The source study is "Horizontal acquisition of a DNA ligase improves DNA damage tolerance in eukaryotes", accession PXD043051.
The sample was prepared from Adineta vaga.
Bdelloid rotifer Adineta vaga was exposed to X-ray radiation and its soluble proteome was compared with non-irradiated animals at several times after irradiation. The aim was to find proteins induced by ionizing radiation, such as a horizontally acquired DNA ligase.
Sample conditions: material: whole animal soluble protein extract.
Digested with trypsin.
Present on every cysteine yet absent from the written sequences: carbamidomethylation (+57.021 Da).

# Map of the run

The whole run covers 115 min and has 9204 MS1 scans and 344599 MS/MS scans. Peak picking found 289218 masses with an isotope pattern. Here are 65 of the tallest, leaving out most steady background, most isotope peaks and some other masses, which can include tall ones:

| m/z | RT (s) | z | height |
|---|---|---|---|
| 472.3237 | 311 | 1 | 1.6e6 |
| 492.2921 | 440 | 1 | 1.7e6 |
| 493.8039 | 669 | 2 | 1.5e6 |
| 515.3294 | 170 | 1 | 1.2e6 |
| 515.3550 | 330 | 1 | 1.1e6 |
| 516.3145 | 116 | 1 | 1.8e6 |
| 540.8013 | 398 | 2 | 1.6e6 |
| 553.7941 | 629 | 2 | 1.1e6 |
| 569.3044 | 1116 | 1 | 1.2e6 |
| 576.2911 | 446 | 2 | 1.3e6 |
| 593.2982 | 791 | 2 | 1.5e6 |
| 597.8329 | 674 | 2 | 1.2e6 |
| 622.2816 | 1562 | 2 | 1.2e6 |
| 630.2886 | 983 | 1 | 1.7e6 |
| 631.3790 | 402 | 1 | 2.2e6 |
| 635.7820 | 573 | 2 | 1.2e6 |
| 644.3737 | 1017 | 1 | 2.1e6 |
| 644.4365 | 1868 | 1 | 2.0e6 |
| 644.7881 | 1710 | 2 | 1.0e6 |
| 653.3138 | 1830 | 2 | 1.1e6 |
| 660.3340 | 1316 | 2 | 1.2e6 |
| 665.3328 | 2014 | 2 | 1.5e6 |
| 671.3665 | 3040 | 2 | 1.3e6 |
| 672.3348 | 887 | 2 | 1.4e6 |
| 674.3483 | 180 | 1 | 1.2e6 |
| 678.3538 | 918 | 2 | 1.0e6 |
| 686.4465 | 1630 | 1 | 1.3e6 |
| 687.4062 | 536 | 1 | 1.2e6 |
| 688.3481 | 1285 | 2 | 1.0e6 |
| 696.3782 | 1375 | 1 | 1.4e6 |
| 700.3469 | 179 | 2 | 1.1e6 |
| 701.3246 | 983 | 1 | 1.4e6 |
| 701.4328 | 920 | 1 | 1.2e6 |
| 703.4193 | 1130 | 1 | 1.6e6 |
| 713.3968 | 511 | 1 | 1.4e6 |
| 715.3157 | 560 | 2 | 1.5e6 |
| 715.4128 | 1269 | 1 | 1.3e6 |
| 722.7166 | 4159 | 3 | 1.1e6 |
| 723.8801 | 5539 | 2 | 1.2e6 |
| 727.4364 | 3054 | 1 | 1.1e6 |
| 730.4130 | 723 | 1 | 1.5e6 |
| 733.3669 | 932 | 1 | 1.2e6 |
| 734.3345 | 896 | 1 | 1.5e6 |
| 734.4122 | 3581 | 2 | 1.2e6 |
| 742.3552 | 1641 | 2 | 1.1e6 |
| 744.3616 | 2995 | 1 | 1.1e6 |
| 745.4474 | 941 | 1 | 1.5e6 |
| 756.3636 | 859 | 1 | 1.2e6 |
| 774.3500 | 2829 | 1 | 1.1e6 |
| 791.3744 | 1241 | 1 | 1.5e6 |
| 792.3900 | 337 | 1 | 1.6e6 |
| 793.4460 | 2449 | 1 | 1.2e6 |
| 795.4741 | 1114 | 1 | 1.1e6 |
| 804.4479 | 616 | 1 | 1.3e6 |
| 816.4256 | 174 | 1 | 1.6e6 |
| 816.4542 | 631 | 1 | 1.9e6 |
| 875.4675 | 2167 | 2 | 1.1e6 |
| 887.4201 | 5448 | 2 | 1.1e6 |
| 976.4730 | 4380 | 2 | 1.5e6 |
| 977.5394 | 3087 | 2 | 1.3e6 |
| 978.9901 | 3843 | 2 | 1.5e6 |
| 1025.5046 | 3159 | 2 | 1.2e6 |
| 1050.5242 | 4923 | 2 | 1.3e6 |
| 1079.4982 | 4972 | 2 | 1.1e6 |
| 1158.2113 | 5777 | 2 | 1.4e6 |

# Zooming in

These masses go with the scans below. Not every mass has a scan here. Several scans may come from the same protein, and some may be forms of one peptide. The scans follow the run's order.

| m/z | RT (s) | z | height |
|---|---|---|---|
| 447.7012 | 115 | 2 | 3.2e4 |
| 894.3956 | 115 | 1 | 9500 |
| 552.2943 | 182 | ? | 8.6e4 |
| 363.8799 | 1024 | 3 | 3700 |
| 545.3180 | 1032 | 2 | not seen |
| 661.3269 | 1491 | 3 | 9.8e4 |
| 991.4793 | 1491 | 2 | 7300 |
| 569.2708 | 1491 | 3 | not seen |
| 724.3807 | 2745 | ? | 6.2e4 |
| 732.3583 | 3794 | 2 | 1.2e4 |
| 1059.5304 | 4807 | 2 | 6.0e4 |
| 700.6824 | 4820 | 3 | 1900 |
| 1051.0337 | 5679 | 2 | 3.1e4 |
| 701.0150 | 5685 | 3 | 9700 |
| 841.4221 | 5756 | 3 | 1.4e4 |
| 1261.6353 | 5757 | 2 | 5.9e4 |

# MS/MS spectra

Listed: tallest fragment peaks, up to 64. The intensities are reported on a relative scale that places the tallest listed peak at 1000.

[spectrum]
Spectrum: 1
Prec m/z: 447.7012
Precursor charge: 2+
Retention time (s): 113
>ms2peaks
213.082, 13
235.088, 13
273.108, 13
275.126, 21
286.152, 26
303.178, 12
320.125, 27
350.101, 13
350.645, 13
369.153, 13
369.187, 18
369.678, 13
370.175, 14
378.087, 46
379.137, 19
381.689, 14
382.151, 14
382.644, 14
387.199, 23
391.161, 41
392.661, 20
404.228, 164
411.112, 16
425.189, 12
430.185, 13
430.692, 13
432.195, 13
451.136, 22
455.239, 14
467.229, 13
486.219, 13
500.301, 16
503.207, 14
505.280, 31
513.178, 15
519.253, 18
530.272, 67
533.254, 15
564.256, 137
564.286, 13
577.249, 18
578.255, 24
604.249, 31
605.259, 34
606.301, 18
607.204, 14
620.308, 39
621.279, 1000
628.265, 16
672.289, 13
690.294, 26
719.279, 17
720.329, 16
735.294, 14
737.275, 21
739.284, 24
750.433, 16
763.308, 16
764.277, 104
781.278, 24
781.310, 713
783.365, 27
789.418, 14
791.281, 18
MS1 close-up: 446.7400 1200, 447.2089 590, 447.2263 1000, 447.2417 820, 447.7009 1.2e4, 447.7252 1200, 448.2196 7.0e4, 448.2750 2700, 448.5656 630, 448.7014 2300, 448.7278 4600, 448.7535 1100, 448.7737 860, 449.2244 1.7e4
Ranking:
1) LCGCTQR: 0.99
Protein: Probable ATP-dependent RNA helicase DDX23 (EDS130_LOCUS7386, A0A813WAY8, Adineta ricciae)
Explained peaks: y2-NH3 (286.152); y2 (303.178); y6-H2O^2+ (382.151); y6-NH3^2+ (382.644); y3-NH3 (387.199); y6^2+ (391.161); y3 (404.228); y4 (564.256); y5-NH3 (604.249); y5 (621.279); y6-H2O (763.308); y6-NH3 (764.277); y6 (781.310)

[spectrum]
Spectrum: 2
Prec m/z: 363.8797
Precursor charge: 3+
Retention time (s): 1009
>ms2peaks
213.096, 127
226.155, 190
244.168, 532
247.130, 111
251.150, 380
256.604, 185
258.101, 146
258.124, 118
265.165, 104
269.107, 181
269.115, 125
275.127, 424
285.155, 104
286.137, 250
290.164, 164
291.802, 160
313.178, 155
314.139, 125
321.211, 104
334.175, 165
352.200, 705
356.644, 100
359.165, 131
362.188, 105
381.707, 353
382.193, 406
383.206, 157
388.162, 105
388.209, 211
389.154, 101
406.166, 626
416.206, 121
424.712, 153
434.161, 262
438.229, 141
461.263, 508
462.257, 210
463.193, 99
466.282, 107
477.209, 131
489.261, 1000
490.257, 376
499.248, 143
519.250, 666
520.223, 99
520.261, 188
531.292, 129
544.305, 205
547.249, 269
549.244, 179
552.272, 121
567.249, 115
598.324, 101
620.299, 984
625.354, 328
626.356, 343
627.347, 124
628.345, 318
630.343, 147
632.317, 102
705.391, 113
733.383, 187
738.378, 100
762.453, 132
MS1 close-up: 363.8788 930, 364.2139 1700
Ranking:
1) ITIHHMIPK: 0.90
Protein: Probable ATP-dependent RNA helicase DDX23 (EDS130_LOCUS7386, A0A813WAY8, Adineta ricciae)
Explained peaks: y2-H2O (226.155); y2 (244.168); y5^2+ (313.178); y6^2+ (381.707); y5 (625.354); a6 (705.391); b6 (733.383)

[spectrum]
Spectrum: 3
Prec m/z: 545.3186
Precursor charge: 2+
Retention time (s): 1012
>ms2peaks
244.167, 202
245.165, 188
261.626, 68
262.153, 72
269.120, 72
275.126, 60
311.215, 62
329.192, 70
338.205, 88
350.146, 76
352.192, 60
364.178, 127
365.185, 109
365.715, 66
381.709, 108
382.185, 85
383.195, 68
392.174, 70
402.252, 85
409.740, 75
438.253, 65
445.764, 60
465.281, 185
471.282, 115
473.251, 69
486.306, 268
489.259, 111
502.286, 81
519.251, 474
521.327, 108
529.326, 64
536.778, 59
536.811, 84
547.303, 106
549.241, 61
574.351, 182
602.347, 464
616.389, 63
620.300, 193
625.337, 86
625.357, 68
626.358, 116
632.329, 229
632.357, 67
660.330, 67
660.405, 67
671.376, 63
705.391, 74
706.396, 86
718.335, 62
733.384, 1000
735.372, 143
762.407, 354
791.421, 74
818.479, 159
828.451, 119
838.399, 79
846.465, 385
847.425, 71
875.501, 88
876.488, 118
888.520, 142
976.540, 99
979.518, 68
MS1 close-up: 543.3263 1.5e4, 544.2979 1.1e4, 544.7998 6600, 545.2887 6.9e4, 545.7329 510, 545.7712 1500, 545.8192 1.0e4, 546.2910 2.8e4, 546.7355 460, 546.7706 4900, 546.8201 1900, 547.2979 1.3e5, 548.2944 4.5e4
Same neutral mass as scan 2, at another charge and at about the same time. Shared peaks include that scan's b6, y2, y5 and y6^2+.
Ranking:
1) ITIHHMIPK: 0.99
Protein: Probable ATP-dependent RNA helicase DDX23 (EDS130_LOCUS7386, A0A813WAY8, Adineta ricciae)
Explained peaks: y2 (244.167); y6^2+ (381.709); y7^2+ (438.253); b4 (465.281); int(TIHH) (489.259); int(IHHM) (519.251); p-NH3^2+ (536.811); a5 (574.351); b5 (602.347); y5 (625.357); a6 (705.391); b6 (733.384); y6 (762.407); a7 (818.479); b7-H2O (828.451); b7 (846.465); y7 (875.501); y8 (976.540)

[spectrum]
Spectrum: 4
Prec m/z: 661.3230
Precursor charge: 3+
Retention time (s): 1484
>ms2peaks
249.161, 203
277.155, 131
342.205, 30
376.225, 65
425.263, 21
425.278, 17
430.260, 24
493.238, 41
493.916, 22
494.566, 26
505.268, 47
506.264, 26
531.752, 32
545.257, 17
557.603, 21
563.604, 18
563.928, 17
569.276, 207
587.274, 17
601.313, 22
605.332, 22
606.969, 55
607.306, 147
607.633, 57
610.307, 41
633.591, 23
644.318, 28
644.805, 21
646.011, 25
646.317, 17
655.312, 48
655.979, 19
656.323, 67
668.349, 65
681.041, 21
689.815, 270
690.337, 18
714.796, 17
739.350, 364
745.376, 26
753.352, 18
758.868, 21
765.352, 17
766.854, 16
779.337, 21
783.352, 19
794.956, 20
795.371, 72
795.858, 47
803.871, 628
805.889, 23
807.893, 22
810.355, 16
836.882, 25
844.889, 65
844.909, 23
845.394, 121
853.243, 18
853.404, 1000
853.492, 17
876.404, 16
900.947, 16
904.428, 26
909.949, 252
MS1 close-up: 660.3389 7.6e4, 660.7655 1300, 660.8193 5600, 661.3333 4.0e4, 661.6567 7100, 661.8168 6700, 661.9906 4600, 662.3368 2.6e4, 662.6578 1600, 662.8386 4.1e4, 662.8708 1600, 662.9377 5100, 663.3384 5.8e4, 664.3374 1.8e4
Ranking:
1) YLVEVCRPCHNEIHR: 0.99
Protein: Probable ATP-dependent RNA helicase DDX23 (EDS130_LOCUS7386, A0A813WAY8, Adineta ricciae)
Explained peaks: a2 (249.161); b2 (277.155); int(LVE) (342.205); b3 (376.225); y3 (425.263); b4 (505.268); y8^2+ (531.752); y13^3+ (569.276); y14^3+ (606.969); p-H2O^3+ (655.312); y5 (668.349); y10^2+ (689.815); y11^2+ (739.350); y12^2+ (803.871); y13-NH3^2+ (844.889); y13-NH3^2+ iso1 (845.394); y13^2+ (853.404); y14-H2O^2+ (900.947); b14^2+ (904.428); y14^2+ (909.949)

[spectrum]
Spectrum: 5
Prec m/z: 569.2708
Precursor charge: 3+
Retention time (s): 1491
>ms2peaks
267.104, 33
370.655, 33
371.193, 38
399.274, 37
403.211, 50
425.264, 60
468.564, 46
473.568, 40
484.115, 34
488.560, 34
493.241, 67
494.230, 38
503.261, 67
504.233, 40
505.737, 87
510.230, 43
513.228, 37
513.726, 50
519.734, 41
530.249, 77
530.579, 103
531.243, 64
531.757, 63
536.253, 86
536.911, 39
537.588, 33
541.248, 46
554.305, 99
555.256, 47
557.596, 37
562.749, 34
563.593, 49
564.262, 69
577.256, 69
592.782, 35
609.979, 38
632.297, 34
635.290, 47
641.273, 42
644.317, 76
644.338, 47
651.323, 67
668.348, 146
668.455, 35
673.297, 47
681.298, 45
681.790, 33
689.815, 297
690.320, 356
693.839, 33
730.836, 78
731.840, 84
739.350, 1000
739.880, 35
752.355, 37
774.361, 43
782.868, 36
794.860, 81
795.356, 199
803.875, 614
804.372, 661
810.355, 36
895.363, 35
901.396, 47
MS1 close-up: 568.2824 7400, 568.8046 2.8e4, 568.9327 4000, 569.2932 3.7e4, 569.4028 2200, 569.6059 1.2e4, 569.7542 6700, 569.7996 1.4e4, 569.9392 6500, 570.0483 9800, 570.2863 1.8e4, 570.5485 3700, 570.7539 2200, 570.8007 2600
Compared with scan 4, the neutral mass is about 276.16 Da lighter. Shared peaks include that scan's y3, y5, y8^2+, y10^2+, y11^2+ and y12^2+.
Ranking:
1) VEVCRPCHNEIHR: 0.99
Protein: Probable ATP-dependent RNA helicase DDX23 (EDS130_LOCUS7386, A0A813WAY8, Adineta ricciae)
Explained peaks: b6^2+ (371.193); y6^2+ (403.211); y3 (425.264); b8^2+ (519.734); y8^2+ (531.757); y12^3+ (536.253); y4 (554.305); p-NH3^3+ (563.593); b10^2+ (641.273); b5 (644.317); y5-NH3 (651.323); y5 (668.348); y10-NH3^2+ (681.298); y10^2+ (689.815); y10^2+ iso1 (690.320); y11-NH3^2+ (730.836); y11^2+ (739.350); y12-H2O^2+ (794.860); y12-NH3^2+ (795.356); y12^2+ (803.875); y12^2+ iso1 (804.372); b7 (901.396)

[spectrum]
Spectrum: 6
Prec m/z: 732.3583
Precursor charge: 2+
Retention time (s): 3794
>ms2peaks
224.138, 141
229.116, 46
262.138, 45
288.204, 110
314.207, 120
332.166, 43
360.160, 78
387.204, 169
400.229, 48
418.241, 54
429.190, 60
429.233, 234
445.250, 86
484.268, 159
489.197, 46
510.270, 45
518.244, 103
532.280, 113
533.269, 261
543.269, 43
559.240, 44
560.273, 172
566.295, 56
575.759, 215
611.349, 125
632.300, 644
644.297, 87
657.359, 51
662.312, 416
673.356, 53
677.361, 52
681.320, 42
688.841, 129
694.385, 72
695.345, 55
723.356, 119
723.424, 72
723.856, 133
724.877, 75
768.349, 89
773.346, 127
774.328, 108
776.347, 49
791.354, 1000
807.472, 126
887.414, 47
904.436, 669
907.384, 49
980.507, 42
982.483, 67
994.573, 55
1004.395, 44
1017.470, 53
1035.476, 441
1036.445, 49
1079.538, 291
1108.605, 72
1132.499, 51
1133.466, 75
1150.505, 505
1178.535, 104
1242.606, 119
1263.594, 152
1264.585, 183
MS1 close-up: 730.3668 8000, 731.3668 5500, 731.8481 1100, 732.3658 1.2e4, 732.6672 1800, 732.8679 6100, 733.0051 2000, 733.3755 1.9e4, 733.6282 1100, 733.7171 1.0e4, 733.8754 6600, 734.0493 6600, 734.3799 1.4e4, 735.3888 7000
Ranking:
1) SLLDMIEEDRDK: 0.99
Protein: Probable ATP-dependent RNA helicase DDX23 (EDS130_LOCUS7386, A0A813WAY8, Adineta ricciae)
Explained peaks: int(LD) (229.116); y2 (262.138); b3 (314.207); int(LDM) (360.160); y3-H2O (400.229); y3 (418.241); b4 (429.233); y8^2+ (518.244); a5 (532.280); y4 (533.269); b5 (560.273); y9^2+ (575.759); y10^2+ (632.300); y5-H2O (644.297); y5 (662.312); b6 (673.356); y11^2+ (688.841); p-H2O^2+ (723.356); p-H2O^2+ iso1 (723.856); y6-H2O (773.346); y6-NH3 (774.328); y6 (791.354); y7-NH3 (887.414); y7 (904.436); y8-H2O (1017.470); y8 (1035.476); y9-H2O (1132.499); y9-NH3 (1133.466); y9 (1150.505); y10 (1263.594)

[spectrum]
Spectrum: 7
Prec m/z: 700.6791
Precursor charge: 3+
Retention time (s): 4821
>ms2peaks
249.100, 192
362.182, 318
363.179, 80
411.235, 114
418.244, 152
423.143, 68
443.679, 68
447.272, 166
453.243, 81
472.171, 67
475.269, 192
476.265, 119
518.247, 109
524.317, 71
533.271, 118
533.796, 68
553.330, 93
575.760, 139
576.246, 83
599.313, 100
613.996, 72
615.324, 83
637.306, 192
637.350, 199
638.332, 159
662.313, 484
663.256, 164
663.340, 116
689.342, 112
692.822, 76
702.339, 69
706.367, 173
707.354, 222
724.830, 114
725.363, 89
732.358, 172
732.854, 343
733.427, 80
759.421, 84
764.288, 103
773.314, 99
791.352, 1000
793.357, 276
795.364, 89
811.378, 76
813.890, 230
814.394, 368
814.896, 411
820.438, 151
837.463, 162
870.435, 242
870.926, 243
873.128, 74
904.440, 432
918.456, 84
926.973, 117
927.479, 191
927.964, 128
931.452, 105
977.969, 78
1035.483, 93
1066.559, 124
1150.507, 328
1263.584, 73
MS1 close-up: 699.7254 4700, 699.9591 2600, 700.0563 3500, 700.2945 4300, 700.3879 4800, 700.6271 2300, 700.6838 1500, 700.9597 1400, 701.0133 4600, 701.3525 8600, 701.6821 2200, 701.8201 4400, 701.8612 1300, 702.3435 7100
Ranking: no peptide assigned

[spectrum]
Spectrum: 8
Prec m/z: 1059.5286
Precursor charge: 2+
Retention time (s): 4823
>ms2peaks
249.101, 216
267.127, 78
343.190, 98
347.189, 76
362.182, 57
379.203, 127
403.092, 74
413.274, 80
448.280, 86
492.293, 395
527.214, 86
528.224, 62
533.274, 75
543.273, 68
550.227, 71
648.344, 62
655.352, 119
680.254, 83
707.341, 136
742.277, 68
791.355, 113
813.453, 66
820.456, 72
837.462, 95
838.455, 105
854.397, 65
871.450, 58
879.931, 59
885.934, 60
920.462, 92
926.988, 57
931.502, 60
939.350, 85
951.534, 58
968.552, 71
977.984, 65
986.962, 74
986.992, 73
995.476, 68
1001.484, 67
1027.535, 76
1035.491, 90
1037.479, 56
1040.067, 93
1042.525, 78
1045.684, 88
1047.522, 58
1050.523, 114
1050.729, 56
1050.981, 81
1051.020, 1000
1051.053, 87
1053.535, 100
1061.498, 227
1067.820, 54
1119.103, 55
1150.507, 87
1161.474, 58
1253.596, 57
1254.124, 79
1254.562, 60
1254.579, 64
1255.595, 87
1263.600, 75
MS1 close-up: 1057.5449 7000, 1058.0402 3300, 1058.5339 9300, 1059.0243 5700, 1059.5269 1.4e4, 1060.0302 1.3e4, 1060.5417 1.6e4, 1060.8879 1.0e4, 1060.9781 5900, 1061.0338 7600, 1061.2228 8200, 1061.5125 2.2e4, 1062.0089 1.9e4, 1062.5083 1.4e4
Against scan 6, the neutral mass is about 654.34 Da heavier. The peaks in common include scan 6's y4, y6, y8, y9 and y10. Moved by the same mass: scan 6's b3 to 968.552 (b8 here).
Ranking:
1) QHLIYSLLDMIEEDRDK: 0.99
Protein: Probable ATP-dependent RNA helicase DDX23 (EDS130_LOCUS7386, A0A813WAY8, Adineta ricciae)
Explained peaks: b2-NH3 (249.101); b3-NH3 (362.182); b3 (379.203); b4 (492.293); y4 (533.274); b5 (655.352); y6 (791.355); b7-H2O (837.462); b7-NH3 (838.455); b15-NH3^2+ (920.462); y15^2+ (926.988); b8-NH3 (951.534); b8 (968.552); b16-NH3^2+ (977.984); y16-NH3^2+ (986.992); y8 (1035.491); p-H2O^2+ (1050.523); p-NH3^2+ (1051.020); y9 (1150.507); y10 (1263.600)

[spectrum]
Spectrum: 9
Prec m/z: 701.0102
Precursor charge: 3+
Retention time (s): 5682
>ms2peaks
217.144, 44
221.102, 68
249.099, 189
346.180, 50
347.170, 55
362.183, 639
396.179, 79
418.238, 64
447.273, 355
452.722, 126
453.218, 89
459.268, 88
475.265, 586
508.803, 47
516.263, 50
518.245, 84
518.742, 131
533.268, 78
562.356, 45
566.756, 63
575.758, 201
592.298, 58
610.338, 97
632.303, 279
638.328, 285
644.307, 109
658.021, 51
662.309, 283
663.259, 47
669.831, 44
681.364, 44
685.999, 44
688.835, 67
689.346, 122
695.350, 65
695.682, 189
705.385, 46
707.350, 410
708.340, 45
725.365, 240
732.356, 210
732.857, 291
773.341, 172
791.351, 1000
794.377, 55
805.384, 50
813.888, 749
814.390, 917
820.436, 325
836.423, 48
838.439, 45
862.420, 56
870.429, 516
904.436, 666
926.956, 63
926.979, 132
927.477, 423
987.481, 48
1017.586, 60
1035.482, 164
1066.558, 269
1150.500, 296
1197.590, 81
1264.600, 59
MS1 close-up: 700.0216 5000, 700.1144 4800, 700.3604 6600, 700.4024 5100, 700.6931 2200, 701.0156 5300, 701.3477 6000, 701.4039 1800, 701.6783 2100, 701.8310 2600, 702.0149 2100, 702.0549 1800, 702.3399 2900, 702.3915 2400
Against scan 8, this peptide measures about 17.03 Da lighter. The peaks in common include scan 8's y4, y6, y8, y9 and y15^2+. Moved by the same mass: that scan's b4 to 475.265, b5 to 638.328.
Ranking:
1) (-17.03)-QHLIYSLLDMIEEDRDK: 0.99
Protein: Probable ATP-dependent RNA helicase DDX23 (EDS130_LOCUS7386, A0A813WAY8, Adineta ricciae)
Explained peaks: a2 (221.102); b2 (249.099); b3 (362.183); y6^2+ (396.179); y3 (418.238); a4 (447.273); y7^2+ (452.722); b4 (475.265); y8^2+ (518.245); y4 (533.268); y9-H2O^2+ (566.756); y9^2+ (575.758); a5 (610.338); y10^2+ (632.303); b5 (638.328); y5-H2O (644.307); y5 (662.309); y11^2+ (688.835); p-NH3^3+ (695.350); b6-H2O (707.350); b6-NH3 (708.340); b6 (725.365); y12^2+ (732.356); y12^2+ iso1 (732.857); y6-H2O (773.341); y6 (791.351); y13-NH3^2+ (805.384); y13^2+ (813.888); y13^2+ iso1 (814.390); b7-H2O (820.436); b7 (838.439); y14^2+ (870.429); y7 (904.436); y15^2+ (926.979); y8 (1035.482); b9 (1066.558); y9 (1150.500); b10 (1197.590)

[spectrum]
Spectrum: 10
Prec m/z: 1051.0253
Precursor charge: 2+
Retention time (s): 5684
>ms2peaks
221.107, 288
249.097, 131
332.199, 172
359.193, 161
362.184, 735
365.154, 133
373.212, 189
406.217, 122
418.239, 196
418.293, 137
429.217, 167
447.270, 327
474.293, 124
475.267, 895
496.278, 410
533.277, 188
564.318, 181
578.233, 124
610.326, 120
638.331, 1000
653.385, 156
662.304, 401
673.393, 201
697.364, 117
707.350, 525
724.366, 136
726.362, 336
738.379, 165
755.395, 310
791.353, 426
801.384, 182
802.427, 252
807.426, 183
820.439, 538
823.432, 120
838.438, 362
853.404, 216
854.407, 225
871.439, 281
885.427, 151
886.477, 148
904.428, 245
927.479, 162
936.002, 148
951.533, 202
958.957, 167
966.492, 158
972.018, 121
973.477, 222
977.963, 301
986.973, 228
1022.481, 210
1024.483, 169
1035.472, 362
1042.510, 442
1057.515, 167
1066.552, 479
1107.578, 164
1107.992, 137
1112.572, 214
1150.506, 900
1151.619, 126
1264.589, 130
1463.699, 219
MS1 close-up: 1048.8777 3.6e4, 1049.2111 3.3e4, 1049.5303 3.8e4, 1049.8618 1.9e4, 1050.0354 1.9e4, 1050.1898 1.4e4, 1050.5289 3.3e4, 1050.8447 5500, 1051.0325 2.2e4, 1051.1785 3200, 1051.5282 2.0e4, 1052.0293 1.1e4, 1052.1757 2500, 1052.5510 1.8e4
Same neutral mass as scan 9, in a different charge state and at about the same time. Shared peaks include that scan's b9, y3, y4, y5, y6, y7, y8 and y9.
Ranking:
1) (-17.03)-QHLIYSLLDMIEEDRDK: 0.99
Protein: Probable ATP-dependent RNA helicase DDX23 (EDS130_LOCUS7386, A0A813WAY8, Adineta ricciae)
Explained peaks: a2 (221.107); b2 (249.097); b3 (362.184); y3 (418.239); a4 (447.270); b4 (475.267); y4 (533.277); b5 (638.331); y5 (662.304); b6-H2O (707.350); y6 (791.353); b7-H2O (820.439); b7 (838.438); y7 (904.428); b8 (951.533); b16^2+ (977.963); y16-NH3^2+ (986.973); y8 (1035.472); p-NH3^2+ (1042.510); b9 (1066.552); y9 (1150.506); y12 (1463.699)

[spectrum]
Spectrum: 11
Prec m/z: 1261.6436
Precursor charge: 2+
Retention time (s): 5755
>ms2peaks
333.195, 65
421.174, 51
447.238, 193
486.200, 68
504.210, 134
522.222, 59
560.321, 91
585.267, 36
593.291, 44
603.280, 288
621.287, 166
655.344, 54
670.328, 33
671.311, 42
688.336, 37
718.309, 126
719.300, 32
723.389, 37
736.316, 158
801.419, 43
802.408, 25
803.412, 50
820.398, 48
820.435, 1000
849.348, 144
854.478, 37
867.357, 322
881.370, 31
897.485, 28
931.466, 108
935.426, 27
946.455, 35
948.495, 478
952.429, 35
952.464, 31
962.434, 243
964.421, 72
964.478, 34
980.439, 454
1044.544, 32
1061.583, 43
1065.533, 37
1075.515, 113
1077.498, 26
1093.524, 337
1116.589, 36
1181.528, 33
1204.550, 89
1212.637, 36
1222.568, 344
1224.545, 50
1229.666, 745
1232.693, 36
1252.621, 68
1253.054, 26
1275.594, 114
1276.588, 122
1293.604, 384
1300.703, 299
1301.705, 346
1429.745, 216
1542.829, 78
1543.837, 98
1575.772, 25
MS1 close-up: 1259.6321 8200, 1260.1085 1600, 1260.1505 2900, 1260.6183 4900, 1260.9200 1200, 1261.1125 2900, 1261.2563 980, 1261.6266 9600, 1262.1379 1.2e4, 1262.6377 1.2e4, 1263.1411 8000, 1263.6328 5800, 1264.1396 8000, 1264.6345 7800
Ranking:
1) EYQTVDMLLEAPAIQPYLNWK: 0.99
Protein: Probable ATP-dependent RNA helicase DDX23 (EDS130_LOCUS7386, A0A813WAY8, Adineta ricciae)
Explained peaks: y2 (333.195); b3 (421.174); y3 (447.238); b4-H2O (504.210); b4 (522.222); y4 (560.321); a5 (593.291); b5-H2O (603.280); b5 (621.287); b6-H2O (718.309); b6-NH3 (719.300); y5 (723.389); b6 (736.316); y6-NH3 (803.412); y6 (820.435); b7-H2O (849.348); b7 (867.357); y7-NH3 (931.466); y7 (948.495); b8-H2O (962.434); b8 (980.439); y8-NH3 (1044.544); y8 (1061.583); a9 (1065.533); b9-H2O (1075.515); b9 (1093.524); b10-H2O (1204.550); y10-NH3 (1212.637); b10 (1222.568); y10 (1229.666); p-H2O^2+ (1252.621); b11-H2O (1275.594); b11-NH3 (1276.588); b11 (1293.604); y11 (1300.703); y11 iso1 (1301.705); y12 (1429.745); y13 (1542.829); y13 iso1 (1543.837)

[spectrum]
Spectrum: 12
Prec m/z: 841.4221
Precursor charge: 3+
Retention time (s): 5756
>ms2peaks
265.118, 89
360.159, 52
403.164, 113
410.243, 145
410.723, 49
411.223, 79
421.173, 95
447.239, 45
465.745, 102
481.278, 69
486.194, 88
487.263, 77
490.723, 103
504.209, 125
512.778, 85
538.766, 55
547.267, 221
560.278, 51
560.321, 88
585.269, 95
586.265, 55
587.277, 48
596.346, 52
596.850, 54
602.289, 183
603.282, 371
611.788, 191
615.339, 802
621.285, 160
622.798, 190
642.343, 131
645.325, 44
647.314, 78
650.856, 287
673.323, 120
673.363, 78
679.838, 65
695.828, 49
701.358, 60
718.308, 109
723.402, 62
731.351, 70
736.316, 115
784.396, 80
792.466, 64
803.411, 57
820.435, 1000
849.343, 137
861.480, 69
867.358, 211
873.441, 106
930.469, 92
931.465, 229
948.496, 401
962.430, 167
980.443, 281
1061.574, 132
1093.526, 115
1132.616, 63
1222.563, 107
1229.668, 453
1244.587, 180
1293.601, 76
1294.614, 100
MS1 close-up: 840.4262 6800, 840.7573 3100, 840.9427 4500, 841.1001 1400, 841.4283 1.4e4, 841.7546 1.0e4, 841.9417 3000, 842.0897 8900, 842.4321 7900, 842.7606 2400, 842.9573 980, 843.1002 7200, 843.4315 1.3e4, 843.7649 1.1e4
Same neutral mass as scan 11, in a different charge state and at about the same time. The peaks in common include that scan's b10, b11, y3, y4, y6, y7, y8 and y10.
Ranking:
1) EYQTVDMLLEAPAIQPYLNWK: 0.99
Protein: Probable ATP-dependent RNA helicase DDX23 (EDS130_LOCUS7386, A0A813WAY8, Adineta ricciae)
Explained peaks: a2 (265.118); int(DML) (360.159); b3-H2O (403.164); int(PAIQ) (410.243); y6^2+ (410.723); int(LEAP) (411.223); b3 (421.173); y3 (447.239); b4-H2O (504.209); y4 (560.321); b5-H2O (603.282); y10^2+ (615.339); b5 (621.285); y11-NH3^2+ (642.343); y11^2+ (650.856); b6-H2O (718.308); b6 (736.316); y6-NH3 (803.411); y6 (820.435); b7-H2O (849.343); b7 (867.358); y7-NH3 (931.465); y7 (948.496); b8-H2O (962.430); b8 (980.443); y8 (1061.574); b9 (1093.526); y9 (1132.616); b10 (1222.563); y10 (1229.668); b11 (1293.601); b11 iso1 (1294.614)

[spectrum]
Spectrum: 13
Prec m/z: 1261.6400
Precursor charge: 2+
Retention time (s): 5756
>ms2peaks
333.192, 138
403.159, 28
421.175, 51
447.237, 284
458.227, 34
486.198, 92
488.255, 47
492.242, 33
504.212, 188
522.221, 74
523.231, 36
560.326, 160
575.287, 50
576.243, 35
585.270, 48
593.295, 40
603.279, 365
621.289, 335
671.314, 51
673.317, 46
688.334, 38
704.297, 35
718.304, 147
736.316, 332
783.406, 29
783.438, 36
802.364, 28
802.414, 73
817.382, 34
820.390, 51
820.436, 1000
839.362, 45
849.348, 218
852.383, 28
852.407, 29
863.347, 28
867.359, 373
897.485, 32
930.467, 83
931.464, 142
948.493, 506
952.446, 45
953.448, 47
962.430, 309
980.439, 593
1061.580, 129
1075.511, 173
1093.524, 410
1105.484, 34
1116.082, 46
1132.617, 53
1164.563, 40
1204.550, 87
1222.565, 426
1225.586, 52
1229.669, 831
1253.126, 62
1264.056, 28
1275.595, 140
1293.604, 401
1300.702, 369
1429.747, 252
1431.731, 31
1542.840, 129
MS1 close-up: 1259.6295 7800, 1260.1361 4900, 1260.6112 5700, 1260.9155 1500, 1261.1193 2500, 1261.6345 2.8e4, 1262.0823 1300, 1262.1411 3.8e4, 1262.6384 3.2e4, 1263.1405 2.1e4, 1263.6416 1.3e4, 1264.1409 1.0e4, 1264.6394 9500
Same precursor as scan 11 and at about the same time. The peaks in common include that scan's y4, y6, y7, y8, y10, y11, y12 and y13.
Ranking:
1) EYQTVDMLLEAPAIQPYLNWK: 0.99
Protein: Probable ATP-dependent RNA helicase DDX23 (EDS130_LOCUS7386, A0A813WAY8, Adineta ricciae)
Explained peaks: y2 (333.192); b3-H2O (403.159); b3 (421.175); y3 (447.237); b4-H2O (504.212); b4 (522.221); y4 (560.326); a5 (593.295); b5-H2O (603.279); b5 (621.289); b6-H2O (718.304); b6 (736.316); y6 (820.436); a7 (839.362); b7-H2O (849.348); b7 (867.359); y7-NH3 (931.464); y7 (948.493); a8 (952.446); a8 iso1 (953.448); b8-H2O (962.430); b8 (980.439); y8 (1061.580); b9-H2O (1075.511); b9 (1093.524); y9 (1132.617); b10-H2O (1204.550); b10 (1222.565); y10 (1229.669); p-NH3^2+ (1253.126); b11-H2O (1275.595); b11 (1293.604); y11 (1300.702); y12 (1429.747); y13 (1542.840)

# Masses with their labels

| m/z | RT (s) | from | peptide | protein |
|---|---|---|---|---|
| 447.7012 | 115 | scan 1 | LCGCTQR | Probable ATP-dependent RNA helicase DDX23 (A0A813WAY8) |
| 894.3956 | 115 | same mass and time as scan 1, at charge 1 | LCGCTQR | Probable ATP-dependent RNA helicase DDX23 (A0A813WAY8) |
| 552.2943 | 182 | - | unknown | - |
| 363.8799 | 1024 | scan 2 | ITIHHMIPK | Probable ATP-dependent RNA helicase DDX23 (A0A813WAY8) |
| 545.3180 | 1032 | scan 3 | ITIHHMIPK | Probable ATP-dependent RNA helicase DDX23 (A0A813WAY8) |
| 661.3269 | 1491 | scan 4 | YLVEVCRPCHNEIHR | Probable ATP-dependent RNA helicase DDX23 (A0A813WAY8) |
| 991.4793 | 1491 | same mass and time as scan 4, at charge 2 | YLVEVCRPCHNEIHR | Probable ATP-dependent RNA helicase DDX23 (A0A813WAY8) |
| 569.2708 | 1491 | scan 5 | VEVCRPCHNEIHR | Probable ATP-dependent RNA helicase DDX23 (A0A813WAY8) |
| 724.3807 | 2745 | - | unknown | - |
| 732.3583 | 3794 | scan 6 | SLLDMIEEDRDK | Probable ATP-dependent RNA helicase DDX23 (A0A813WAY8) |
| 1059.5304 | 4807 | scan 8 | QHLIYSLLDMIEEDRDK | Probable ATP-dependent RNA helicase DDX23 (A0A813WAY8) |
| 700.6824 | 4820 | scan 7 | unknown | - |
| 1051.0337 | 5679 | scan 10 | (-17.03)-QHLIYSLLDMIEEDRDK | Probable ATP-dependent RNA helicase DDX23 (A0A813WAY8) |
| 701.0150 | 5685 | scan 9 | (-17.03)-QHLIYSLLDMIEEDRDK | Probable ATP-dependent RNA helicase DDX23 (A0A813WAY8) |
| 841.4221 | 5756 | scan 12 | EYQTVDMLLEAPAIQPYLNWK | Probable ATP-dependent RNA helicase DDX23 (A0A813WAY8) |
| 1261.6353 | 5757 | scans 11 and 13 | EYQTVDMLLEAPAIQPYLNWK | Probable ATP-dependent RNA helicase DDX23 (A0A813WAY8) |

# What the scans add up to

- Scans 1, 2, 3, 4, 5, 6, 8, 9, 10, 11, 12 and 13: 7 peptides of Probable ATP-dependent RNA helicase DDX23 (EDS130_LOCUS7386, A0A813WAY8, Adineta ricciae). These scans cover residues 773-789, 819-834, 853-867 and 877-897 of its 904 residues.